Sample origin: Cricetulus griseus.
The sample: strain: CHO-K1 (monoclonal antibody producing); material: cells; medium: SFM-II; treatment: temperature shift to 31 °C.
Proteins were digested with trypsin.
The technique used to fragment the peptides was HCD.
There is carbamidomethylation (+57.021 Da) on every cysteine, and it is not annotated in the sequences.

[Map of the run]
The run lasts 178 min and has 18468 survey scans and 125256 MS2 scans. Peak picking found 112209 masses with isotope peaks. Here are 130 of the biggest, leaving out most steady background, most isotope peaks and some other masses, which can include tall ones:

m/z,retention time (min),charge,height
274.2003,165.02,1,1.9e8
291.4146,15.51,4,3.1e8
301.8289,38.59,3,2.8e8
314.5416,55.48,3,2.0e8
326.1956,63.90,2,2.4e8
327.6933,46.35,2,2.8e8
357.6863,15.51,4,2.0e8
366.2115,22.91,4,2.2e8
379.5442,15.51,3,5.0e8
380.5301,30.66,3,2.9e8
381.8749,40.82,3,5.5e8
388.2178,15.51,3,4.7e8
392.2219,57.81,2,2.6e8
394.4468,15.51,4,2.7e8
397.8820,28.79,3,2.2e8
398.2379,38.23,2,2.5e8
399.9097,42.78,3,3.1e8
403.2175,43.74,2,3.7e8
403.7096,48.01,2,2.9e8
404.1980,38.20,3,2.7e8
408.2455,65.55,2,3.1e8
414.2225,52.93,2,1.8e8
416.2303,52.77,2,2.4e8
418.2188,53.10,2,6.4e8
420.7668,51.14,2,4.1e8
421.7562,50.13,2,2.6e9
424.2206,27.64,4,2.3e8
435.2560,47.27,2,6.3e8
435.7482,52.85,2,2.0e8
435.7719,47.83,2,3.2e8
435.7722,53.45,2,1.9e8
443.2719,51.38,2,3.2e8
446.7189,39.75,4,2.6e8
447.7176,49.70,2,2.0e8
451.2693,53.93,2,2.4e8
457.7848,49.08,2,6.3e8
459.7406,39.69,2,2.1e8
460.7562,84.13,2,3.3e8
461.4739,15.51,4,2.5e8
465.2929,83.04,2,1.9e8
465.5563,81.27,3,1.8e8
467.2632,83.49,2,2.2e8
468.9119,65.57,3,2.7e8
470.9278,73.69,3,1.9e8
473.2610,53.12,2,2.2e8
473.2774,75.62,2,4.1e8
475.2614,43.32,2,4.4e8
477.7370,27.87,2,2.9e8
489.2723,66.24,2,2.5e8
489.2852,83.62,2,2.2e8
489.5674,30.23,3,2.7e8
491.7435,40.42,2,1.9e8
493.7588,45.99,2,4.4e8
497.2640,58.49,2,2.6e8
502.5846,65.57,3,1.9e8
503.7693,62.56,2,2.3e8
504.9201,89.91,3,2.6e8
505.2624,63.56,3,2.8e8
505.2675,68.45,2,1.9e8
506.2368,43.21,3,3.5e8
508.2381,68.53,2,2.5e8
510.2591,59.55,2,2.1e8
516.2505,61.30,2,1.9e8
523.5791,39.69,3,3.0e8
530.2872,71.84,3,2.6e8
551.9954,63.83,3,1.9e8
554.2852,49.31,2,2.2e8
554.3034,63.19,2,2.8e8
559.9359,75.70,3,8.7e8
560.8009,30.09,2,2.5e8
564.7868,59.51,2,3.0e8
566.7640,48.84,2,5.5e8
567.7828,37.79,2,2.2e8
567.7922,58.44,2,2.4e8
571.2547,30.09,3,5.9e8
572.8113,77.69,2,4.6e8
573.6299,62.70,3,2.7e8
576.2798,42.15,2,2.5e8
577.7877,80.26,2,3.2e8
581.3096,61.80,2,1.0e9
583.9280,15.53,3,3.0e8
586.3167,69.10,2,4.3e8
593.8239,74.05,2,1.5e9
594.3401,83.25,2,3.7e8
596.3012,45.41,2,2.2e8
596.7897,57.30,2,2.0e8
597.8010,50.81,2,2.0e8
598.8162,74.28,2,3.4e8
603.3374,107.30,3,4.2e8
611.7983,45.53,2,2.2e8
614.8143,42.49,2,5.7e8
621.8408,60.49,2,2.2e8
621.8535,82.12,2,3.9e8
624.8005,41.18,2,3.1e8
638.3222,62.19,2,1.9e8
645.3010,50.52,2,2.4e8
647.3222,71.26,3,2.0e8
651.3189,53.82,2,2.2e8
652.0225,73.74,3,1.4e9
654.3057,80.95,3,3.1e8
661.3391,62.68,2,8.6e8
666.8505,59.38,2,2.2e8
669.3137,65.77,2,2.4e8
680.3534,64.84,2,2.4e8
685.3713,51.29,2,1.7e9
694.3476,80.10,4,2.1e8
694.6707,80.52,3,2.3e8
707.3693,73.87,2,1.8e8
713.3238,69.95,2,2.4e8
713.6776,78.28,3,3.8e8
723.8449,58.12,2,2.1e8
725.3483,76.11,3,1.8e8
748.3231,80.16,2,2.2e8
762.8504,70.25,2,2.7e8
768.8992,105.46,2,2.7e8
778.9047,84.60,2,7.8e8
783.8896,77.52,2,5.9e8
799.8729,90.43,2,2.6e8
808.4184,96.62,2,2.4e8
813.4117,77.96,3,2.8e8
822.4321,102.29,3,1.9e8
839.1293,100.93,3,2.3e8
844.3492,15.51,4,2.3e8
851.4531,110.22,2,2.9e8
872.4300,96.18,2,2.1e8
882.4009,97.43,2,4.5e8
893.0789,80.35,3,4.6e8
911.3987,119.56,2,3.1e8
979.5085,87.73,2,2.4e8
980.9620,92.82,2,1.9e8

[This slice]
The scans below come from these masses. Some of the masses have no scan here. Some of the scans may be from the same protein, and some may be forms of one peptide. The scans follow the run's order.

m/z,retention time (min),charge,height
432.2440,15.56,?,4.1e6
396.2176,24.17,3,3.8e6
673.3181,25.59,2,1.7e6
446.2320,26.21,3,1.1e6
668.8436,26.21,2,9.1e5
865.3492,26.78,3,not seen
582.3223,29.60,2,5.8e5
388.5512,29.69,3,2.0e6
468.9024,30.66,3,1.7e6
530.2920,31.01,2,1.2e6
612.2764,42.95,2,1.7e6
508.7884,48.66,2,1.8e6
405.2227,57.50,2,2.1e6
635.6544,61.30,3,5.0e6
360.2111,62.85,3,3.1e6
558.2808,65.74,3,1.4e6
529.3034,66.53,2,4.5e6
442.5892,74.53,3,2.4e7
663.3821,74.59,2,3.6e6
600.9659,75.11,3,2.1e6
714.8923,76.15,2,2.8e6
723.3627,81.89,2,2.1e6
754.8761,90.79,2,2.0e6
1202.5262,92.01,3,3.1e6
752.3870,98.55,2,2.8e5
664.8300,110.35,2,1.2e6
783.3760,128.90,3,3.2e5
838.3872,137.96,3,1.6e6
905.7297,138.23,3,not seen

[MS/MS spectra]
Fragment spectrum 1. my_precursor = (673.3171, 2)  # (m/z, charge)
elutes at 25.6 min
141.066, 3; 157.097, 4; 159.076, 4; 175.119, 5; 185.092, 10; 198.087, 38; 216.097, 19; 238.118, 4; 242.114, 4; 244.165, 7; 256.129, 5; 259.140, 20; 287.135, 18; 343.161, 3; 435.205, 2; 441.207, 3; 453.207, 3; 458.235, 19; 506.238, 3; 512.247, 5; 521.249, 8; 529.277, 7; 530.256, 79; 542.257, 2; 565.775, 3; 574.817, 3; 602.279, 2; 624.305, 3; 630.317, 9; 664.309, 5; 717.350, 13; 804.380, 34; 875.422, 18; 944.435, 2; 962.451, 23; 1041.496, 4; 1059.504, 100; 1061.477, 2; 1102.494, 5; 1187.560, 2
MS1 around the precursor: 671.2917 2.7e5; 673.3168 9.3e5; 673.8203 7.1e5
Best match: ASGAPSASSTAPGER
Probability correct: 0.99
Alternative assignments: none found
Fragment annotation: {"175.119": "y(1)", "458.235": "y(4)", "529.277": "y(5)", "630.317": "y(6)", "717.350": "y(7)", "804.380": "y(8)", "875.422": "y(9)", "962.451": "y(10)", "1059.504": "y(11)", "530.256": "y(11)^2", "565.775": "y(12)^2", "1187.560": "y(13)", "159.076": "b(2)", "216.097": "b(3)", "287.135": "b(4)", "542.257": "b(7)", "441.207": "y(4)-NH3", "512.247": "y(5)-NH3", "944.435": "y(10)-H2O", "1041.496": "y(11)-H2O", "521.249": "y(11)-H2O^2", "141.066": "b(2)-H2O", "198.087": "b(3)-H2O", "453.207": "b(6)-H2O", "259.140": "a(4)", "664.309": "precursor-H2O^2", "157.097": "int(PS-CO)", "185.092": "int(PS)", "238.118": "int(APS-H2O)", "256.129": "int(APS)", "343.161": "int(PSAS)"}

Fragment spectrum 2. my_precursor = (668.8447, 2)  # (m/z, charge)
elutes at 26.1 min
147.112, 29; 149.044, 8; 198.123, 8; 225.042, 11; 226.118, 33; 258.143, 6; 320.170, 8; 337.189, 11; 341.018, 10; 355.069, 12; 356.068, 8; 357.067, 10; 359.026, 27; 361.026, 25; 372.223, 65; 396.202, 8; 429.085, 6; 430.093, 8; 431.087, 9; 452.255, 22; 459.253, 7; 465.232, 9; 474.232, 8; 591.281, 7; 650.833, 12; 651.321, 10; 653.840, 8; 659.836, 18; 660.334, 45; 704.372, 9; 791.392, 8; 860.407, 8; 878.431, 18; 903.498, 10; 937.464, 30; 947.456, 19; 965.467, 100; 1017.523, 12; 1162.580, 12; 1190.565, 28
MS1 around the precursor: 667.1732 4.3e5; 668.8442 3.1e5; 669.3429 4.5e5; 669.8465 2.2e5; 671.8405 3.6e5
Best match: RYPSSISSSPQK
Probability correct: 0.99
Alternative assignments: none found
Fragment annotation: {"147.112": "y(1)", "372.223": "y(3)", "459.253": "y(4)", "1017.523": "y(10)", "320.170": "b(2)", "591.281": "b(5)", "704.372": "b(6)", "791.392": "b(7)", "396.202": "b(7)^2", "878.431": "b(8)", "965.467": "b(9)", "1190.565": "b(11)", "258.143": "y(2)-NH3", "1162.580": "y(11)-H2O", "860.407": "b(8)-H2O", "947.456": "b(9)-H2O", "474.232": "b(9)-H2O^2", "937.464": "a(9)", "659.836": "precursor-H2O^2", "660.334": "precursor-NH3^2", "198.123": "int(PQ-CO)", "226.118": "int(PQ)"}

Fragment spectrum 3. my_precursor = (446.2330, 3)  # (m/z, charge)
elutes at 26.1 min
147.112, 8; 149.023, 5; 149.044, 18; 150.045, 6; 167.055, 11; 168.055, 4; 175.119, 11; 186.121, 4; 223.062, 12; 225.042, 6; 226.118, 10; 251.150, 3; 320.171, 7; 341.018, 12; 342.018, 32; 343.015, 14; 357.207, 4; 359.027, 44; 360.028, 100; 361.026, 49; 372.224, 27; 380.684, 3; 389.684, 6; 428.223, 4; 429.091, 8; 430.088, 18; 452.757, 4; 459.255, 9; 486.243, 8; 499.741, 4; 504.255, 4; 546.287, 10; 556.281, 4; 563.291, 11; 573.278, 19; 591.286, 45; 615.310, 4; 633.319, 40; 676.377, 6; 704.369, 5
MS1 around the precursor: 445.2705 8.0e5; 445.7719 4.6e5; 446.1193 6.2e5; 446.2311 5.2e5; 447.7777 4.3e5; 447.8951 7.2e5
Same neutral mass as scan 2, in a different charge state and at about the same time. Recurring here: that scan's b(2), b(5), b(6), y(1), y(3) and y(4).
Best match: RYPSSISSSPQK
Probability correct: 0.99
Alternative assignments: none found
Fragment annotation: {"147.112": "y(1)", "372.224": "y(3)", "459.255": "y(4)", "546.287": "y(5)", "633.319": "y(6)", "320.171": "b(2)", "504.255": "b(4)", "591.286": "b(5)", "704.369": "b(6)", "615.310": "y(6)-H2O", "486.243": "b(4)-H2O", "573.278": "b(5)-H2O", "563.291": "a(5)", "676.377": "a(6)"}

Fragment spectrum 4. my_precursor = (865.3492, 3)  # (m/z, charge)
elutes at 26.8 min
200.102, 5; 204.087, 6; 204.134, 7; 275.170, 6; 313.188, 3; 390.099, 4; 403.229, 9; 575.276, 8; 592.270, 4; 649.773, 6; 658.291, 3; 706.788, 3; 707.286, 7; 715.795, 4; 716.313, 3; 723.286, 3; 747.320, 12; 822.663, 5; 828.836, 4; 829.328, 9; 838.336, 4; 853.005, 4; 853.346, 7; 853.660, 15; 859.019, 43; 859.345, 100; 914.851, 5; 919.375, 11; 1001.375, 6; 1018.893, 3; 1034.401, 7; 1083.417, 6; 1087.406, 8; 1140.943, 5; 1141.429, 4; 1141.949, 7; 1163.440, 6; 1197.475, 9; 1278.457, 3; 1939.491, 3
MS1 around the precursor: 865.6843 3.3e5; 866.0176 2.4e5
Best match: QALDEKERDDDDEDGDGDGDGAAGK picked at isotope +1
Probability correct: 0.99
Alternative assignments: none found
Fragment annotation: {"204.134": "y(2)", "275.170": "y(3)", "403.229": "y(5)", "575.276": "y(7)", "747.320": "y(9)", "919.375": "y(11)", "1034.401": "y(12)", "1163.440": "y(13)", "1278.457": "y(14)", "1018.893": "y(20)^2", "1083.417": "y(21)^2", "1140.943": "y(22)^2", "1197.475": "y(23)^2", "200.102": "b(2)", "313.188": "b(3)", "658.291": "b(11)^2", "715.795": "b(12)^2", "592.270": "b(10)-NH3^2", "649.773": "b(11)-NH3^2", "706.788": "b(12)-H2O^2", "707.286": "b(12)-NH3^2", "828.836": "b(14)-H2O^2", "829.328": "b(14)-NH3^2", "914.851": "b(16)-H2O^2", "1001.375": "b(18)-NH3^2", "1087.406": "b(20)-NH3^2", "859.019": "precursor-H2O^3", "859.345": "precursor-NH3^3"}

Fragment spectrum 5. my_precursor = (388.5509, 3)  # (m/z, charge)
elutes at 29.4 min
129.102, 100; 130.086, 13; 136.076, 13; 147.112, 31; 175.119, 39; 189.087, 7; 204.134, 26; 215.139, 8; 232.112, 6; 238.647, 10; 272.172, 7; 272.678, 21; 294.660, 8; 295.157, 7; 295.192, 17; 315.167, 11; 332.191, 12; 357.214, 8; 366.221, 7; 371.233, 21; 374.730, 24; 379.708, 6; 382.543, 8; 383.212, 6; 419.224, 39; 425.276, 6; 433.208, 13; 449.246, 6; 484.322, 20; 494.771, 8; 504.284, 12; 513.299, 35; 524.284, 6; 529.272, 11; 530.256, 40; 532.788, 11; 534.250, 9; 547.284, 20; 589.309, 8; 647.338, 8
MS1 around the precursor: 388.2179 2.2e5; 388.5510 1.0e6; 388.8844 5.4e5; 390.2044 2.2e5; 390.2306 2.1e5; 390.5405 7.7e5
Best match: VKEFLQSQGK
Probability correct: 0.99
Alternative assignments: none found
Fragment annotation: {"147.112": "y(1)", "204.134": "y(2)", "332.191": "y(3)", "419.224": "y(4)", "547.284": "y(5)", "532.788": "y(9)^2", "357.214": "b(3)", "504.284": "b(4)", "129.102": "y(1)-H2O", "130.086": "y(1)-NH3", "315.167": "y(3)-NH3", "529.272": "y(5)-H2O", "530.256": "y(5)-NH3", "524.284": "y(9)-NH3^2", "382.543": "precursor-H2O^3"}

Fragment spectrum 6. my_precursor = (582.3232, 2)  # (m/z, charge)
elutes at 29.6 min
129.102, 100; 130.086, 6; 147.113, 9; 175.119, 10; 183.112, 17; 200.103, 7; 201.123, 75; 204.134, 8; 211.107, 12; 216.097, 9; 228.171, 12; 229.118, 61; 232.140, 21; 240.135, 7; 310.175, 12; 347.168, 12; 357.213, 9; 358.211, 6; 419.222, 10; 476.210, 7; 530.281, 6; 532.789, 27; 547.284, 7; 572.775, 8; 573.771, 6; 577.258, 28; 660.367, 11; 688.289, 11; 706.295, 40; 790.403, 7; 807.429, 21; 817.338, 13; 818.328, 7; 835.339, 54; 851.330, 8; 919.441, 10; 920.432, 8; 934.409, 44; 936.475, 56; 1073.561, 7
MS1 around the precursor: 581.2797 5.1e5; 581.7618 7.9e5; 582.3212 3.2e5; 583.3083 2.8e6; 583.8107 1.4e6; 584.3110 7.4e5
Same neutral mass as scan 5, at another charge and at about the same time. Recurring here: that scan's b(3), y(1), y(2), y(4), y(5) and y(9)^2.
Best match: VKEFLQSQGK
Probability correct: 0.99
Alternative assignments: none found
Fragment annotation: {"147.113": "y(1)", "204.134": "y(2)", "419.222": "y(4)", "547.284": "y(5)", "660.367": "y(6)", "807.429": "y(7)", "936.475": "y(8)", "532.789": "y(9)^2", "228.171": "b(2)", "357.213": "b(3)", "129.102": "y(1)-H2O", "130.086": "y(1)-NH3", "790.403": "y(7)-NH3"}

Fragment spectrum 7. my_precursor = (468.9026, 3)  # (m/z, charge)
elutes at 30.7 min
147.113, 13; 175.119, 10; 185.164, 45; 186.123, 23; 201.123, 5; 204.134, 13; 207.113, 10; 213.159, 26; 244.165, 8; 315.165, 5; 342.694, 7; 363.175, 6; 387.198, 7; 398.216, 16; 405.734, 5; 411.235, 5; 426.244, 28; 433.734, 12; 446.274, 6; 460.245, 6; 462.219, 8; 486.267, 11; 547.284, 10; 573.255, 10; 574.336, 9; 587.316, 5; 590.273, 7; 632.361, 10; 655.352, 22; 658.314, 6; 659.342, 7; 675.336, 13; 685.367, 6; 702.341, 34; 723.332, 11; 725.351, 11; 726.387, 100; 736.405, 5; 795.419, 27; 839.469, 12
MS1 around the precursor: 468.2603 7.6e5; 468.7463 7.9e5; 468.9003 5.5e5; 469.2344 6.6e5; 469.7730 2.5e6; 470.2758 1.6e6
Best match: TREVTDLQEEGK
Probability correct: 0.99
Alternative assignments: none found
Fragment annotation: {"147.113": "y(1)", "204.134": "y(2)", "462.219": "y(4)", "590.273": "y(5)", "387.198": "b(3)", "486.267": "b(4)", "587.316": "b(5)", "702.341": "b(6)", "186.123": "y(2)-H2O", "315.165": "y(3)-H2O", "573.255": "y(5)-NH3"}
Likely also present: VLATQPGPR, 2+, precursor 469.77. Ions: y(1) 175.119, b(2) 213.159, y(4) 426.244, y(6) 655.352, y(7) 726.387, y(8) 839.469

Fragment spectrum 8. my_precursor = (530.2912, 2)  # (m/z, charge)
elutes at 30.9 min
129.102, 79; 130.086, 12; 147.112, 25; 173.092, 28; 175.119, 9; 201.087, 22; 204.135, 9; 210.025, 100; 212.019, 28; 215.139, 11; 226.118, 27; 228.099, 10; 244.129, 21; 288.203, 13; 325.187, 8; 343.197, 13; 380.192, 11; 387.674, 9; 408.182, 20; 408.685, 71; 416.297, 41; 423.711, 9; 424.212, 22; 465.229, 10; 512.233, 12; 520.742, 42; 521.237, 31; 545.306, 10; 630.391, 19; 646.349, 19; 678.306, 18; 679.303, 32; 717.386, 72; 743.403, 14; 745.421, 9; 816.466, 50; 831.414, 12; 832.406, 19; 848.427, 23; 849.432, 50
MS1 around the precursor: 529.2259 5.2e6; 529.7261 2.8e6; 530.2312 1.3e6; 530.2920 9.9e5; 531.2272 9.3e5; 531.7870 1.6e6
Best match: DKVATLAEGR
Probability correct: 0.99
Alternative assignments: none found
Fragment annotation: {"175.119": "y(1)", "545.306": "y(5)", "646.349": "y(6)", "717.386": "y(7)", "816.466": "y(8)", "244.129": "b(2)", "343.197": "b(3)", "226.118": "b(2)-H2O", "325.187": "b(3)-H2O"}

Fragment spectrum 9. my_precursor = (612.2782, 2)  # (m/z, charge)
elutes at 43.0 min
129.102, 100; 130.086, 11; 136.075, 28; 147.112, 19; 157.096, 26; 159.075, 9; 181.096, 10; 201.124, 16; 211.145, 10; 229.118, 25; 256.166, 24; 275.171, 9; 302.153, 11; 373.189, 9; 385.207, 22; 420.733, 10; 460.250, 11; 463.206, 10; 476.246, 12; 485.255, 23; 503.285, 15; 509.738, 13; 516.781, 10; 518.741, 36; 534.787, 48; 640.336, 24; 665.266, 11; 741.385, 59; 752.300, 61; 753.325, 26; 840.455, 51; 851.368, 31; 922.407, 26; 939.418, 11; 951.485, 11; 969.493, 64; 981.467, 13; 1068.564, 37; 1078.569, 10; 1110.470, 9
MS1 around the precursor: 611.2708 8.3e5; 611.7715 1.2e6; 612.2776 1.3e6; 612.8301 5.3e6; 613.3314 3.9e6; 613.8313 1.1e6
Best match: LGMAVSSDQCR
Probability correct: 0.99
Alternative assignments: none found
Fragment annotation: {"463.206": "y(3)", "665.266": "y(5)", "752.300": "y(6)", "851.368": "y(7)", "922.407": "y(8)", "1110.470": "y(10)", "302.153": "b(3)", "373.189": "b(4)"}
Likely also present: GVVEVTHDLQK, 2+, precursor 612.83. Ions: y(1) 147.112, b(2) 157.096, b(3) 256.166, y(2) 275.171, b(4) 385.207, y(4) 503.285, y(6) 741.385, y(7) 840.455, y(9) 1068.564

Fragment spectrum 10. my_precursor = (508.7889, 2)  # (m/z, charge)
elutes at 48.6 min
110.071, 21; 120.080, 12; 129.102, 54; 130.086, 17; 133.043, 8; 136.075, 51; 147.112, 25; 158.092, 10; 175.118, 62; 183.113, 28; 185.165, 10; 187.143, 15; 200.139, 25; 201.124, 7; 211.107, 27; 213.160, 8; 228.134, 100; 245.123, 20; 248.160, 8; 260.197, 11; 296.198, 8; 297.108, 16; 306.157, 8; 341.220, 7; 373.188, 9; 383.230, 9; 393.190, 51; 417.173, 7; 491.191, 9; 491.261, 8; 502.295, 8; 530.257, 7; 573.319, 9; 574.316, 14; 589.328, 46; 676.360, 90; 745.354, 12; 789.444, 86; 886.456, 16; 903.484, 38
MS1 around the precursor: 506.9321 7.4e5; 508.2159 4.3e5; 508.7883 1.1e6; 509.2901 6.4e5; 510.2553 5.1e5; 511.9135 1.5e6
Best match: LNLSSNQLK
Probability correct: 0.99
Alternative assignments: none found
Fragment annotation: {"147.112": "y(1)", "260.197": "y(2)", "502.295": "y(4)", "589.328": "y(5)", "676.360": "y(6)", "789.444": "y(7)", "903.484": "y(8)", "228.134": "b(2)", "341.220": "b(3)", "129.102": "y(1)-H2O", "130.086": "y(1)-NH3", "886.456": "y(8)-NH3", "211.107": "b(2)-NH3", "200.139": "a(2)", "183.113": "int(LS-H2O)", "201.124": "int(LS)", "417.173": "int(SSNQ)"}

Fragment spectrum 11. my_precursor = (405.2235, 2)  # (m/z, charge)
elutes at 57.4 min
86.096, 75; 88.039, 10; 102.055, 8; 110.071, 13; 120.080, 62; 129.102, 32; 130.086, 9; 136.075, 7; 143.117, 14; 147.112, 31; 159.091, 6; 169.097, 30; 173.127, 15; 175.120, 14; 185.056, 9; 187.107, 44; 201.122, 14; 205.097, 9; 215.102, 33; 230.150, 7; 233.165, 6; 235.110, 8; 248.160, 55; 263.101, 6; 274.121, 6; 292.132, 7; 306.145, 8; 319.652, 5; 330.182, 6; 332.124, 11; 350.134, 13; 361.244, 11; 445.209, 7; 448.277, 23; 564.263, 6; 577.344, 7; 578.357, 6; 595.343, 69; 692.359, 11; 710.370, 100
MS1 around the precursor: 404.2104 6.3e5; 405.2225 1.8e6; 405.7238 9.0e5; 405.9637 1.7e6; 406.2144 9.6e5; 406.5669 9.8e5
Best match: VDFSITK
Probability correct: 0.99
Alternative assignments: none found
Fragment annotation: {"147.112": "y(1)", "248.160": "y(2)", "361.244": "y(3)", "448.277": "y(4)", "595.343": "y(5)", "710.370": "y(6)", "215.102": "b(2)", "129.102": "y(1)-H2O", "130.086": "y(1)-NH3", "230.150": "y(2)-H2O", "692.359": "y(6)-H2O", "187.107": "a(2)", "173.127": "int(SI-CO)", "201.122": "int(SI)", "263.101": "int(DF)", "332.124": "int(DFS-H2O)", "350.134": "int(DFS)", "86.096": "immonium L/I", "88.039": "immonium D", "120.080": "immonium F"}

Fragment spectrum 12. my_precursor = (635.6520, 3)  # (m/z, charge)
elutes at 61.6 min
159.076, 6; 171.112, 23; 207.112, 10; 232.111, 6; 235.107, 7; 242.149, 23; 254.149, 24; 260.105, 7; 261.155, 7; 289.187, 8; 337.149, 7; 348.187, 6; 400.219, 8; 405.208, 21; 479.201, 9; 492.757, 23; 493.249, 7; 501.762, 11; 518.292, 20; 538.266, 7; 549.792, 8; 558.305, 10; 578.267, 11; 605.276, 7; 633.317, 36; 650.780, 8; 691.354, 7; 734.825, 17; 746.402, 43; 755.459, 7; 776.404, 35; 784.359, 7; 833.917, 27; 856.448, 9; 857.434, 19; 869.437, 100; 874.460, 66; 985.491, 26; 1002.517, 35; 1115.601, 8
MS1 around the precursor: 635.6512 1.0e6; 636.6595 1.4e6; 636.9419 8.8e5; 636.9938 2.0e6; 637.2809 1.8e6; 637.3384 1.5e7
Best match: no reliable match

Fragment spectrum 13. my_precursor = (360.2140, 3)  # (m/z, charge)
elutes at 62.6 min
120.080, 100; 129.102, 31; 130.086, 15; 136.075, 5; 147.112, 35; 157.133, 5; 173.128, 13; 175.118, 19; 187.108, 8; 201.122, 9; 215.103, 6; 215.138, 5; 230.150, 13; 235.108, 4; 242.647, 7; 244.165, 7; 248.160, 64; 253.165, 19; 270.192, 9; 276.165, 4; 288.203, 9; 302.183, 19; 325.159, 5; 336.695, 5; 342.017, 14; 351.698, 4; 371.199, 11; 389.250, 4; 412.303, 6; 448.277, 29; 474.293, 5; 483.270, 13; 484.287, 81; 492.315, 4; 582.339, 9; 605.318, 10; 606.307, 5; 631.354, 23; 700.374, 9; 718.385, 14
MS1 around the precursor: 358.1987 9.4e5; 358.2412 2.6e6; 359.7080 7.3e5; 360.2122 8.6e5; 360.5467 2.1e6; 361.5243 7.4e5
Relative to scan 11, the neutral mass is about 269.19 Da heavier. Shared peaks include that scan's y(1), y(2) and y(4). Shifted by that mass: scan 11's b(2) to 484.287 (b(4) here).
Best match: IRVDFSITK
Probability correct: 0.99
Alternative assignments: none found
Fragment annotation: {"147.112": "y(1)", "248.160": "y(2)", "448.277": "y(4)", "483.270": "y(8)^2", "270.192": "b(2)", "484.287": "b(4)", "242.647": "b(4)^2", "631.354": "b(5)", "718.385": "b(6)", "129.102": "y(1)-H2O", "130.086": "y(1)-NH3", "230.150": "y(2)-H2O", "253.165": "b(2)-NH3", "700.374": "b(6)-H2O", "173.128": "int(SI-CO)", "187.108": "int(VD-CO)", "201.122": "int(SI)", "215.103": "int(VD)", "215.138": "int(IT)", "235.108": "int(FS)", "371.199": "int(RVD)", "120.080": "immonium F"}

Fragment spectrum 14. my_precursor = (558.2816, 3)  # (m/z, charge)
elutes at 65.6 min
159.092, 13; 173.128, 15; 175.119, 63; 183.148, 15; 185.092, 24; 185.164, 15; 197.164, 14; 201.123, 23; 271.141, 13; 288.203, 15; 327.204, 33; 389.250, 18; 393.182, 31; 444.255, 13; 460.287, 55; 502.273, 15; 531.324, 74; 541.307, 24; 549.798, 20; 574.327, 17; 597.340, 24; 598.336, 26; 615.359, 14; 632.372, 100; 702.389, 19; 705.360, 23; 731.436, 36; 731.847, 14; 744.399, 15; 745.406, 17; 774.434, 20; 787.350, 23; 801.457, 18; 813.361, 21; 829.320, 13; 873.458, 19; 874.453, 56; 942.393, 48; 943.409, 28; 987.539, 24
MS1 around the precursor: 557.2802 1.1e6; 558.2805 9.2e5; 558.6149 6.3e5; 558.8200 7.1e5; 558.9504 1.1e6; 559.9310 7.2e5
Best match: LDSHSCLEVTAATLR
Probability correct: 0.99
Alternative assignments: none found
Fragment annotation: {"175.119": "y(1)", "288.203": "y(2)", "389.250": "y(3)", "460.287": "y(4)", "531.324": "y(5)", "632.372": "y(6)", "731.436": "y(7)", "813.361": "b(7)", "942.393": "b(8)", "201.123": "a(2)"}

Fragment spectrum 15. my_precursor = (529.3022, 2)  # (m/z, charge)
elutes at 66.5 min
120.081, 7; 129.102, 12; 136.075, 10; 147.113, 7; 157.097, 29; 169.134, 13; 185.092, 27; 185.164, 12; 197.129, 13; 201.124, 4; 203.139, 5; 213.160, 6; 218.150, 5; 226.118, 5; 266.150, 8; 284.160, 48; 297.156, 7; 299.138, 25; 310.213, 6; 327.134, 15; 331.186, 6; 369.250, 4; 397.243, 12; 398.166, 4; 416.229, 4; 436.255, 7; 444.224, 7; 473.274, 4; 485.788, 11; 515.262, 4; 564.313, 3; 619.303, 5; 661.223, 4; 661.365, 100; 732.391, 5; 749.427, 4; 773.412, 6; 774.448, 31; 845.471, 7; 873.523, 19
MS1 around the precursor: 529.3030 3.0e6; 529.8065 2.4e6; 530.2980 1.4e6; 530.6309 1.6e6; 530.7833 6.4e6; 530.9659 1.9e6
Best match: SPVLPQAFAK
Probability correct: 0.99
Alternative assignments: none found
Fragment annotation: {"147.113": "y(1)", "218.150": "y(2)", "436.255": "y(4)", "564.313": "y(5)", "661.365": "y(6)", "331.186": "y(6)^2", "774.448": "y(7)", "873.523": "y(8)", "485.788": "y(9)^2", "185.092": "b(2)", "284.160": "b(3)", "397.243": "b(4)", "129.102": "y(1)-H2O", "201.124": "y(2)-NH3", "266.150": "b(3)-H2O", "157.097": "a(2)", "369.250": "a(4)", "169.134": "int(PV-CO)", "185.164": "int(VL-CO)", "197.129": "int(PV)", "213.160": "int(VL)", "226.118": "int(PQ)", "297.156": "int(PQA)", "310.213": "int(PVL)", "444.224": "int(PQAF)", "515.262": "int(PQAFA)", "120.081": "immonium F"}

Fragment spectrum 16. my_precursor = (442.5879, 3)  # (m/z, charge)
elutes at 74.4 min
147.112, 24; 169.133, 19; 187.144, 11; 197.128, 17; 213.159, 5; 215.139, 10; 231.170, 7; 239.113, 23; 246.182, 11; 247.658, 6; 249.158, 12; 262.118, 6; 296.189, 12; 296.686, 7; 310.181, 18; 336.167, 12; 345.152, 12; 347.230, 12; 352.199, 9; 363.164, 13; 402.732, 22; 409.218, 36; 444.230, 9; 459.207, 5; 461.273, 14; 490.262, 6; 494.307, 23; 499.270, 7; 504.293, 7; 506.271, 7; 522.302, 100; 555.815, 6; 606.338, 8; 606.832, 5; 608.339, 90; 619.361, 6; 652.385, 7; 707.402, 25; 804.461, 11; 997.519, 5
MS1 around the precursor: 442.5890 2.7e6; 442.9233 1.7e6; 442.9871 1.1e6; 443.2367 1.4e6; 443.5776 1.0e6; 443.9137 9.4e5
Best match: THLGLPVFNTVK
Probability correct: 0.99
Alternative assignments: none found
Fragment annotation: {"147.112": "y(1)", "246.182": "y(2)", "347.230": "y(3)", "461.273": "y(4)", "608.339": "y(5)", "707.402": "y(6)", "804.461": "y(7)", "402.732": "y(7)^2", "239.113": "b(2)", "352.199": "b(3)", "409.218": "b(4)", "522.302": "b(5)", "619.361": "b(6)", "310.181": "b(6)^2", "490.262": "b(9)^2", "504.293": "b(5)-H2O", "494.307": "a(5)", "169.133": "int(PV-CO)", "197.128": "int(PV)", "262.118": "int(FN)", "345.152": "int(FNT-H2O)", "363.164": "int(FNT)"}

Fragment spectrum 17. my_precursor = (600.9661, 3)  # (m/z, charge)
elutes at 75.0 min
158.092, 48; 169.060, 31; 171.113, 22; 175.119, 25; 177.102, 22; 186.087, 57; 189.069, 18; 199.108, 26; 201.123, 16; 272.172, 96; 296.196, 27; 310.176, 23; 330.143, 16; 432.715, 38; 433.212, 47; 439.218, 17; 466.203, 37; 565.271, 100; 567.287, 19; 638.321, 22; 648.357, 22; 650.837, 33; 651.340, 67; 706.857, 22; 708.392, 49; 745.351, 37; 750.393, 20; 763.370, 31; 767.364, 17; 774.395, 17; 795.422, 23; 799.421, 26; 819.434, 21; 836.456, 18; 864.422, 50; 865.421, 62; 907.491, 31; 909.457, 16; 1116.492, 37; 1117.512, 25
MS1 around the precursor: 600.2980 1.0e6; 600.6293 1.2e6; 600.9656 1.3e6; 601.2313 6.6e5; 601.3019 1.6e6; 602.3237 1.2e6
Best match: HNDVVPTMAQGVIEYK
Probability correct: 0.95
Alternative assignments: none found
Fragment annotation: {"310.176": "y(2)", "439.218": "y(3)", "708.392": "y(6)", "836.456": "y(7)", "907.491": "y(8)", "466.203": "b(4)", "565.271": "b(5)", "763.370": "b(7)", "819.434": "y(7)-NH3", "745.351": "b(7)-H2O", "296.196": "int(VVP)"}
Likely also present: MGFPEAASSFR, 2+, precursor 600.27. Ions: y(1) 175.119, b(2) 189.069, y(5) 567.287, y(6) 638.321, y(7) 767.364, y(8) 864.422

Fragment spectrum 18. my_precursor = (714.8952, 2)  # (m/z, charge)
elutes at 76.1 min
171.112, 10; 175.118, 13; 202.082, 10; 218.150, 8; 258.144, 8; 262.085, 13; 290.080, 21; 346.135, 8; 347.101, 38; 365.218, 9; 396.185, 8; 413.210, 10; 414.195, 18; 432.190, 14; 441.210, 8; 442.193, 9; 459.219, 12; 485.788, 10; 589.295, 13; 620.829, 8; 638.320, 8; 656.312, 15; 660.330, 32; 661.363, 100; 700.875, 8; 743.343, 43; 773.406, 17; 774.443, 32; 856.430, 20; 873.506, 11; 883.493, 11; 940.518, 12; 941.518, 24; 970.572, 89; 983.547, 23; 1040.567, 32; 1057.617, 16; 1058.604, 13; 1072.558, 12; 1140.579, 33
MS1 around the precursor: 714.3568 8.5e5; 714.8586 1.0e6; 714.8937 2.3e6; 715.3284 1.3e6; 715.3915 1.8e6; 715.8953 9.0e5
Compared with scan 15, the neutral mass is about 371.19 Da heavier. Recurring here: scan 15's y(2), y(6), y(7), y(8) and y(9)^2.
Best match: LGSNSPVLPQAFAK
Probability correct: 0.99
Alternative assignments: none found
Fragment annotation: {"218.150": "y(2)", "365.218": "y(3)", "661.363": "y(6)", "774.443": "y(7)", "873.506": "y(8)", "970.572": "y(9)", "485.788": "y(9)^2", "1057.617": "y(10)", "171.112": "b(2)", "258.144": "b(3)", "459.219": "b(5)", "1040.567": "y(10)-NH3", "620.829": "y(12)-H2O^2", "441.210": "b(5)-H2O", "442.193": "b(5)-NH3", "638.320": "b(7)-NH3", "202.082": "int(SN)", "346.135": "int(GSNS)"}
Likely also present: CEGINISGNFYR, 2+, precursor 715.33. Ions: y(1) 175.118, b(2) 290.080, b(3) 347.101, y(5) 656.312, y(6) 743.343, y(7) 856.430, y(10) 1140.579

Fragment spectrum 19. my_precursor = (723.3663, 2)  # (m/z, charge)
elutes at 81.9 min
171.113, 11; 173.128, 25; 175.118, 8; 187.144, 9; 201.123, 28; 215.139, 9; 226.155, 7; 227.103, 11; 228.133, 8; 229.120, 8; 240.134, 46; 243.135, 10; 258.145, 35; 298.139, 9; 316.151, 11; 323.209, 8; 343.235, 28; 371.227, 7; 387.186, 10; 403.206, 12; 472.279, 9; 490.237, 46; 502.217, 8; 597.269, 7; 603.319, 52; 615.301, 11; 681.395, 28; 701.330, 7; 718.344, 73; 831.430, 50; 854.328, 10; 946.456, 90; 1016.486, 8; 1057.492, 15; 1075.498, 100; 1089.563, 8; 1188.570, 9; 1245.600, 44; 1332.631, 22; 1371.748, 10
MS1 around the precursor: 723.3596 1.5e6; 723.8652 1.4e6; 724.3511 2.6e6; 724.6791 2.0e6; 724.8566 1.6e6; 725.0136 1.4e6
Best match: LSGLEDLDLSNNR
Probability correct: 0.99
Alternative assignments: none found
Fragment annotation: {"175.118": "y(1)", "403.206": "y(3)", "490.237": "y(4)", "603.319": "y(5)", "718.344": "y(6)", "831.430": "y(7)", "946.456": "y(8)", "1075.498": "y(9)", "1188.570": "y(10)", "1245.600": "y(11)", "1332.631": "y(12)", "201.123": "b(2)", "258.145": "b(3)", "371.227": "b(4)", "615.301": "b(6)", "1057.492": "y(9)-H2O", "240.134": "b(3)-H2O", "173.128": "a(2)", "343.235": "a(4)", "171.113": "int(GL)", "215.139": "int(LE-CO)", "229.120": "int(DL)", "243.135": "int(LE)", "298.139": "int(DLS-H2O)", "316.151": "int(DLS)", "387.186": "int(SGLE)"}

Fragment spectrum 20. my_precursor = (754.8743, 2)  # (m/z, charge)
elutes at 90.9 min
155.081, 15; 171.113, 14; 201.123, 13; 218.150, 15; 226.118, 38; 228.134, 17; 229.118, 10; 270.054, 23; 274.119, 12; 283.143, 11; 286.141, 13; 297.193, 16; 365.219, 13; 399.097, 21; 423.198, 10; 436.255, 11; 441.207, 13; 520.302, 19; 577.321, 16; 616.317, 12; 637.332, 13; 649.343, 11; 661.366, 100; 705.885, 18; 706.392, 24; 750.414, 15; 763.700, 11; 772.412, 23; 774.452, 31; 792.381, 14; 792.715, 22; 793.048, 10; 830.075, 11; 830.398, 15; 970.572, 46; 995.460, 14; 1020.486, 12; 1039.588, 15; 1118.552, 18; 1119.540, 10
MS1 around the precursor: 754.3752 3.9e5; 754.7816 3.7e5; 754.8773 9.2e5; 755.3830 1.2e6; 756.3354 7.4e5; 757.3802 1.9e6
Relative to scan 18, this peptide measures about 79.96 Da heavier. The peaks in common include scan 18's b(2), y(2), y(3), y(6), y(7) and y(9).
Best match: LGSNS(ph)PVLPQAFAK
Probability correct: 0.99
Alternative assignments: none found
Fragment annotation: {"218.150": "y(2)", "365.219": "y(3)", "436.255": "y(4)", "661.366": "y(6)", "774.452": "y(7)", "970.572": "y(9)", "171.113": "b(2)", "201.123": "y(2)-NH3", "1039.588": "y(10)-H3PO4", "520.302": "y(10)-H3PO4^2", "577.321": "y(11)-H3PO4^2", "649.343": "y(13)-H3PO4^2", "441.207": "b(5)-H3PO4", "637.332": "b(7)-H3PO4", "750.414": "b(8)-H3PO4", "705.885": "precursor-H3PO4^2", "226.118": "int(PQ)", "706.392": "precursor-H3PO4^2+i"}

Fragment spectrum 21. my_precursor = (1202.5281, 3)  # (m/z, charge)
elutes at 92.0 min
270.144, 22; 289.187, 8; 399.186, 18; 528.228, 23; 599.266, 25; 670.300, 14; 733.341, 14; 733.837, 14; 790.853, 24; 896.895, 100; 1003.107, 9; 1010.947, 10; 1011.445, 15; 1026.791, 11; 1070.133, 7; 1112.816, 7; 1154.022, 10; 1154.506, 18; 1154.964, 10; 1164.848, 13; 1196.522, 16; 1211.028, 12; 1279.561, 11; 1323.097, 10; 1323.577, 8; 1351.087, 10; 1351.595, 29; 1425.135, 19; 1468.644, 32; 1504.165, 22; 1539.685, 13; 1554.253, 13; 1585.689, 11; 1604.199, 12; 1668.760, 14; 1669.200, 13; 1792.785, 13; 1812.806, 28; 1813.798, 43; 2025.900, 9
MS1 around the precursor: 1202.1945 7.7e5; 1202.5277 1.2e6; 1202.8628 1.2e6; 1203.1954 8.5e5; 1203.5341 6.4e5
Best match: no peptide assigned

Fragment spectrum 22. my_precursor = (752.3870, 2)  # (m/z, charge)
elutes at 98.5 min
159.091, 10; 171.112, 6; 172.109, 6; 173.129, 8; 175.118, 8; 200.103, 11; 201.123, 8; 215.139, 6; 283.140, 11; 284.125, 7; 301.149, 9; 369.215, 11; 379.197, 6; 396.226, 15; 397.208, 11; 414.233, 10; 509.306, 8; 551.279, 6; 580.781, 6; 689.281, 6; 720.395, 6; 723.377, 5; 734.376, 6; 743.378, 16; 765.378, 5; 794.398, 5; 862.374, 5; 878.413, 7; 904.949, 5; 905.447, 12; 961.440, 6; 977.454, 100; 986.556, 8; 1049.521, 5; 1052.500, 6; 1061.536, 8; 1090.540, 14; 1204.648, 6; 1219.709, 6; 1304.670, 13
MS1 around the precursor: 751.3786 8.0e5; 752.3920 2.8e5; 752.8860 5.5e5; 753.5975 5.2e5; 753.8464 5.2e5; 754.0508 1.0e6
Best match: QATLIPDDVFDAAK
Probability correct: 0.90
Alternative assignments: none found
Fragment annotation: {"551.279": "y(5)", "765.378": "y(7)", "977.454": "y(9)", "1090.540": "y(10)", "1304.670": "y(12)", "200.103": "b(2)", "301.149": "b(3)", "414.233": "b(4)", "201.123": "y(2)-NH3", "283.140": "b(3)-H2O", "284.125": "b(3)-NH3", "396.226": "b(4)-H2O", "397.208": "b(4)-NH3", "509.306": "b(5)-H2O", "172.109": "a(2)", "743.378": "precursor-H2O^2", "215.139": "int(TL)", "689.281": "int(PDDVFD)"}

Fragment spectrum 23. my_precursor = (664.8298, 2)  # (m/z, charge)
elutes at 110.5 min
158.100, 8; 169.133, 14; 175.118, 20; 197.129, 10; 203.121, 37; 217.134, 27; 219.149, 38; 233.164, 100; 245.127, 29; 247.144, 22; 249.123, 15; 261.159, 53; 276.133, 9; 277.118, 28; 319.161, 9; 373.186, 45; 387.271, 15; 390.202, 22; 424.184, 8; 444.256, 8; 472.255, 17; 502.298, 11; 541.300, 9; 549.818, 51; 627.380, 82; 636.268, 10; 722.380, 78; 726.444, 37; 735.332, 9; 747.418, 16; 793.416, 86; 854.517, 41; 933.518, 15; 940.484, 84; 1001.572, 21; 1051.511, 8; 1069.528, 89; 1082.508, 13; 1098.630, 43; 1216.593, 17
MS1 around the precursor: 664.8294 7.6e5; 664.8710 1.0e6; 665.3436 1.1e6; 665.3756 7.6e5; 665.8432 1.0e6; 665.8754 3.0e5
Best match: unknown
Some peaks fit a peptide that may have been co-isolated: LFEFAGYDVLR, 2+, precursor 665.34. Ions: y(1) 175.118, b(2) 261.159, y(3) 387.271, b(3) 390.202, y(4) 502.298, y(6) 722.380, y(7) 793.416, y(8) 940.484, y(9) 1069.528, y(10) 1216.593

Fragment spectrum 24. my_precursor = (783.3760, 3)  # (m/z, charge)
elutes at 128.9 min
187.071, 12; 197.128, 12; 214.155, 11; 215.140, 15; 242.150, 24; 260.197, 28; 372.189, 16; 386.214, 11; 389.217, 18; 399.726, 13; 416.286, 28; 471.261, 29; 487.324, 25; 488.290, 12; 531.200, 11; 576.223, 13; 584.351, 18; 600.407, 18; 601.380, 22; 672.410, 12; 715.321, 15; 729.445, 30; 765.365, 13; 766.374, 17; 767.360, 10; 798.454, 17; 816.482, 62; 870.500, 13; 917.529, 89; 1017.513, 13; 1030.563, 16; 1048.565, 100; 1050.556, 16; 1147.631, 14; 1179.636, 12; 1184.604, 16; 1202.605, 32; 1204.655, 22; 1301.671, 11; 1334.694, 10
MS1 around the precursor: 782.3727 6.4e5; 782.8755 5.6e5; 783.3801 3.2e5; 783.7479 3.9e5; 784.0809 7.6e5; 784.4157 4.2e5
Best match: none found

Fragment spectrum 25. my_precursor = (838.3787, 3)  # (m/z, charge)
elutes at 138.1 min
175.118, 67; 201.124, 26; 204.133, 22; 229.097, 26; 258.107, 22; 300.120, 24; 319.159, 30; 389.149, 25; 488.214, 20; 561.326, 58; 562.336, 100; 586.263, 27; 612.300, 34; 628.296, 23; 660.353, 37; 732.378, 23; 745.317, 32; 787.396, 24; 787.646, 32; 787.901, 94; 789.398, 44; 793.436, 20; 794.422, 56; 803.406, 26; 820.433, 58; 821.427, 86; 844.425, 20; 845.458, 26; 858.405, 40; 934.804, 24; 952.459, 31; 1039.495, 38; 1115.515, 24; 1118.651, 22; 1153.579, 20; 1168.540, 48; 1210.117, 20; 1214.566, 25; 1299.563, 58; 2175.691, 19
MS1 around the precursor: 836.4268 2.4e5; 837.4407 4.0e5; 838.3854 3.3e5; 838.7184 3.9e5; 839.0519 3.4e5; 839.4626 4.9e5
Best match: LCDVGEAIQEVMESYEVEIDGK
Probability correct: 0.99
Alternative assignments: none found
Fragment annotation: {"204.133": "y(2)", "319.159": "y(3)", "660.353": "y(6)", "789.398": "y(7)", "952.459": "y(8)", "1039.495": "y(9)", "1168.540": "y(10)", "1299.563": "y(11)", "389.149": "b(3)", "488.214": "b(4)", "745.317": "b(7)", "858.405": "b(8)", "1115.515": "b(10)", "1214.566": "b(11)", "258.107": "int(GEA)"}

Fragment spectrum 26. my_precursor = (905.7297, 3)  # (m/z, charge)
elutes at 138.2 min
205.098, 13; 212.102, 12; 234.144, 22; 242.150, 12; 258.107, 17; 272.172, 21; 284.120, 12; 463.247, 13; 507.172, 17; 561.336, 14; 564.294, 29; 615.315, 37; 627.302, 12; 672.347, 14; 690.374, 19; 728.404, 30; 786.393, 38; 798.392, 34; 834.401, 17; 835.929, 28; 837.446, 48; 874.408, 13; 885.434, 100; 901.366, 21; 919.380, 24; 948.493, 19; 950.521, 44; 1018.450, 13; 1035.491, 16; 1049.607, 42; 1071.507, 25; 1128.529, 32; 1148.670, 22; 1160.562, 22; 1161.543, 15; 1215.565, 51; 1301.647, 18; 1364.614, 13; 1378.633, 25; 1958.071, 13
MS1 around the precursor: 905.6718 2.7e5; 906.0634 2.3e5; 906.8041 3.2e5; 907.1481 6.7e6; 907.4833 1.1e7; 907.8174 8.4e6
Best match: EDDFLNNAMSSLYSGWSSFTTGASK
Probability correct: 0.90
Alternative assignments: none found
Fragment annotation: {"234.144": "y(2)", "463.247": "y(5)", "564.294": "y(6)", "798.392": "y(8)", "885.434": "y(9)", "1071.507": "y(10)", "1128.529": "y(11)", "1215.565": "y(12)", "1378.633": "y(13)", "507.172": "b(4)", "919.380": "b(8)", "901.366": "b(8)-H2O"}

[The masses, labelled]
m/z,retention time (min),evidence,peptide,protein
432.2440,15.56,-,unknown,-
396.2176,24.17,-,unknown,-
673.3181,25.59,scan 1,ASGAPSASSTAPGER,Negative elongation factor complex member B (A0A8C2M7C9)
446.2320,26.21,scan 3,RYPSSISSSPQK,Ubap2l
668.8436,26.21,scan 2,RYPSSISSSPQK,Ubap2l
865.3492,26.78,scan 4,QALDEKERDDDDEDGDGDGDGAAGK picked at isotope +1,Metap2
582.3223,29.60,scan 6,VKEFLQSQGK,Rnpep
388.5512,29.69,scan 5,VKEFLQSQGK,Rnpep
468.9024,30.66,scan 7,TREVTDLQEEGK,Parvb
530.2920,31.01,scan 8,DKVATLAEGR,Arfgap1
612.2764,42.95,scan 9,LGMAVSSDQCR,Commd6
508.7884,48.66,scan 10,LNLSSNQLK,Lrrc40
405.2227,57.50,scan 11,VDFSITK,Tra2b
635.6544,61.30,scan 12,unknown,-
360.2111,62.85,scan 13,IRVDFSITK,Tra2b
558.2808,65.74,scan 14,LDSHSCLEVTAATLR,Rnpep
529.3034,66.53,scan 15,SPVLPQAFAK,Psmd9
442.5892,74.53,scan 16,THLGLPVFNTVK,Suclg1
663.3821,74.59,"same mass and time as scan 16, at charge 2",THLGLPVFNTVK,Suclg1
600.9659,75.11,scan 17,HNDVVPTMAQGVIEYK,Protein-serine/threonine kinase (A0A061HV40)
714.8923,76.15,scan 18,LGSNSPVLPQAFAK,Psmd9
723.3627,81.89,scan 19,LSGLEDLDLSNNR,Lrrc40
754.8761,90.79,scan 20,LGSNS(ph)PVLPQAFAK,Psmd9
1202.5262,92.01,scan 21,unknown,-
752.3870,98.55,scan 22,QATLIPDDVFDAAK,Lrrc40
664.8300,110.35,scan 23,unknown,-
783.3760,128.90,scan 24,unknown,-
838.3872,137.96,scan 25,LCDVGEAIQEVMESYEVEIDGK,Metap2
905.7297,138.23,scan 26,EDDFLNNAMSSLYSGWSSFTTGASK,Arfgap1

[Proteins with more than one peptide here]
- Scans 4 and 25: 2 peptides of Methionine aminopeptidase 2 (Metap2, G3HBJ9). These scans cover residues 74-98 and 297-318 of its 478 residues.
- Scans 5, 6 and 14: 2 peptides of Aminopeptidase B (Rnpep, A0A8C2MKF9). These scans cover residues 80-94 and 591-600 of its 650 residues.
- Scans 8 and 26: 2 peptides of ADP-ribosylation factor GTPase-activating protein 1 (Arfgap1, A0A9J7JU57). These scans cover residues 239-248 and 322-346 of its 541 residues.
- Scans 10, 19 and 22: 3 peptides of Leucine-rich repeat-containing protein 40 (Lrrc40, G3HB92). These scans cover residues 173-185, 202-210 and 410-423 of its 602 residues.
- Scans 11 and 13: 2 peptides of Transformer-2 protein homolog beta (Tra2b, G3HKN2). These scans cover residues 189-197 of its 288 residues.
- Scans 15, 18 and 20: 2 peptides of 26S proteasome non-ATPase regulatory subunit 9 (Psmd9, G3H256). These scans cover residues 124-137 of its 222 residues.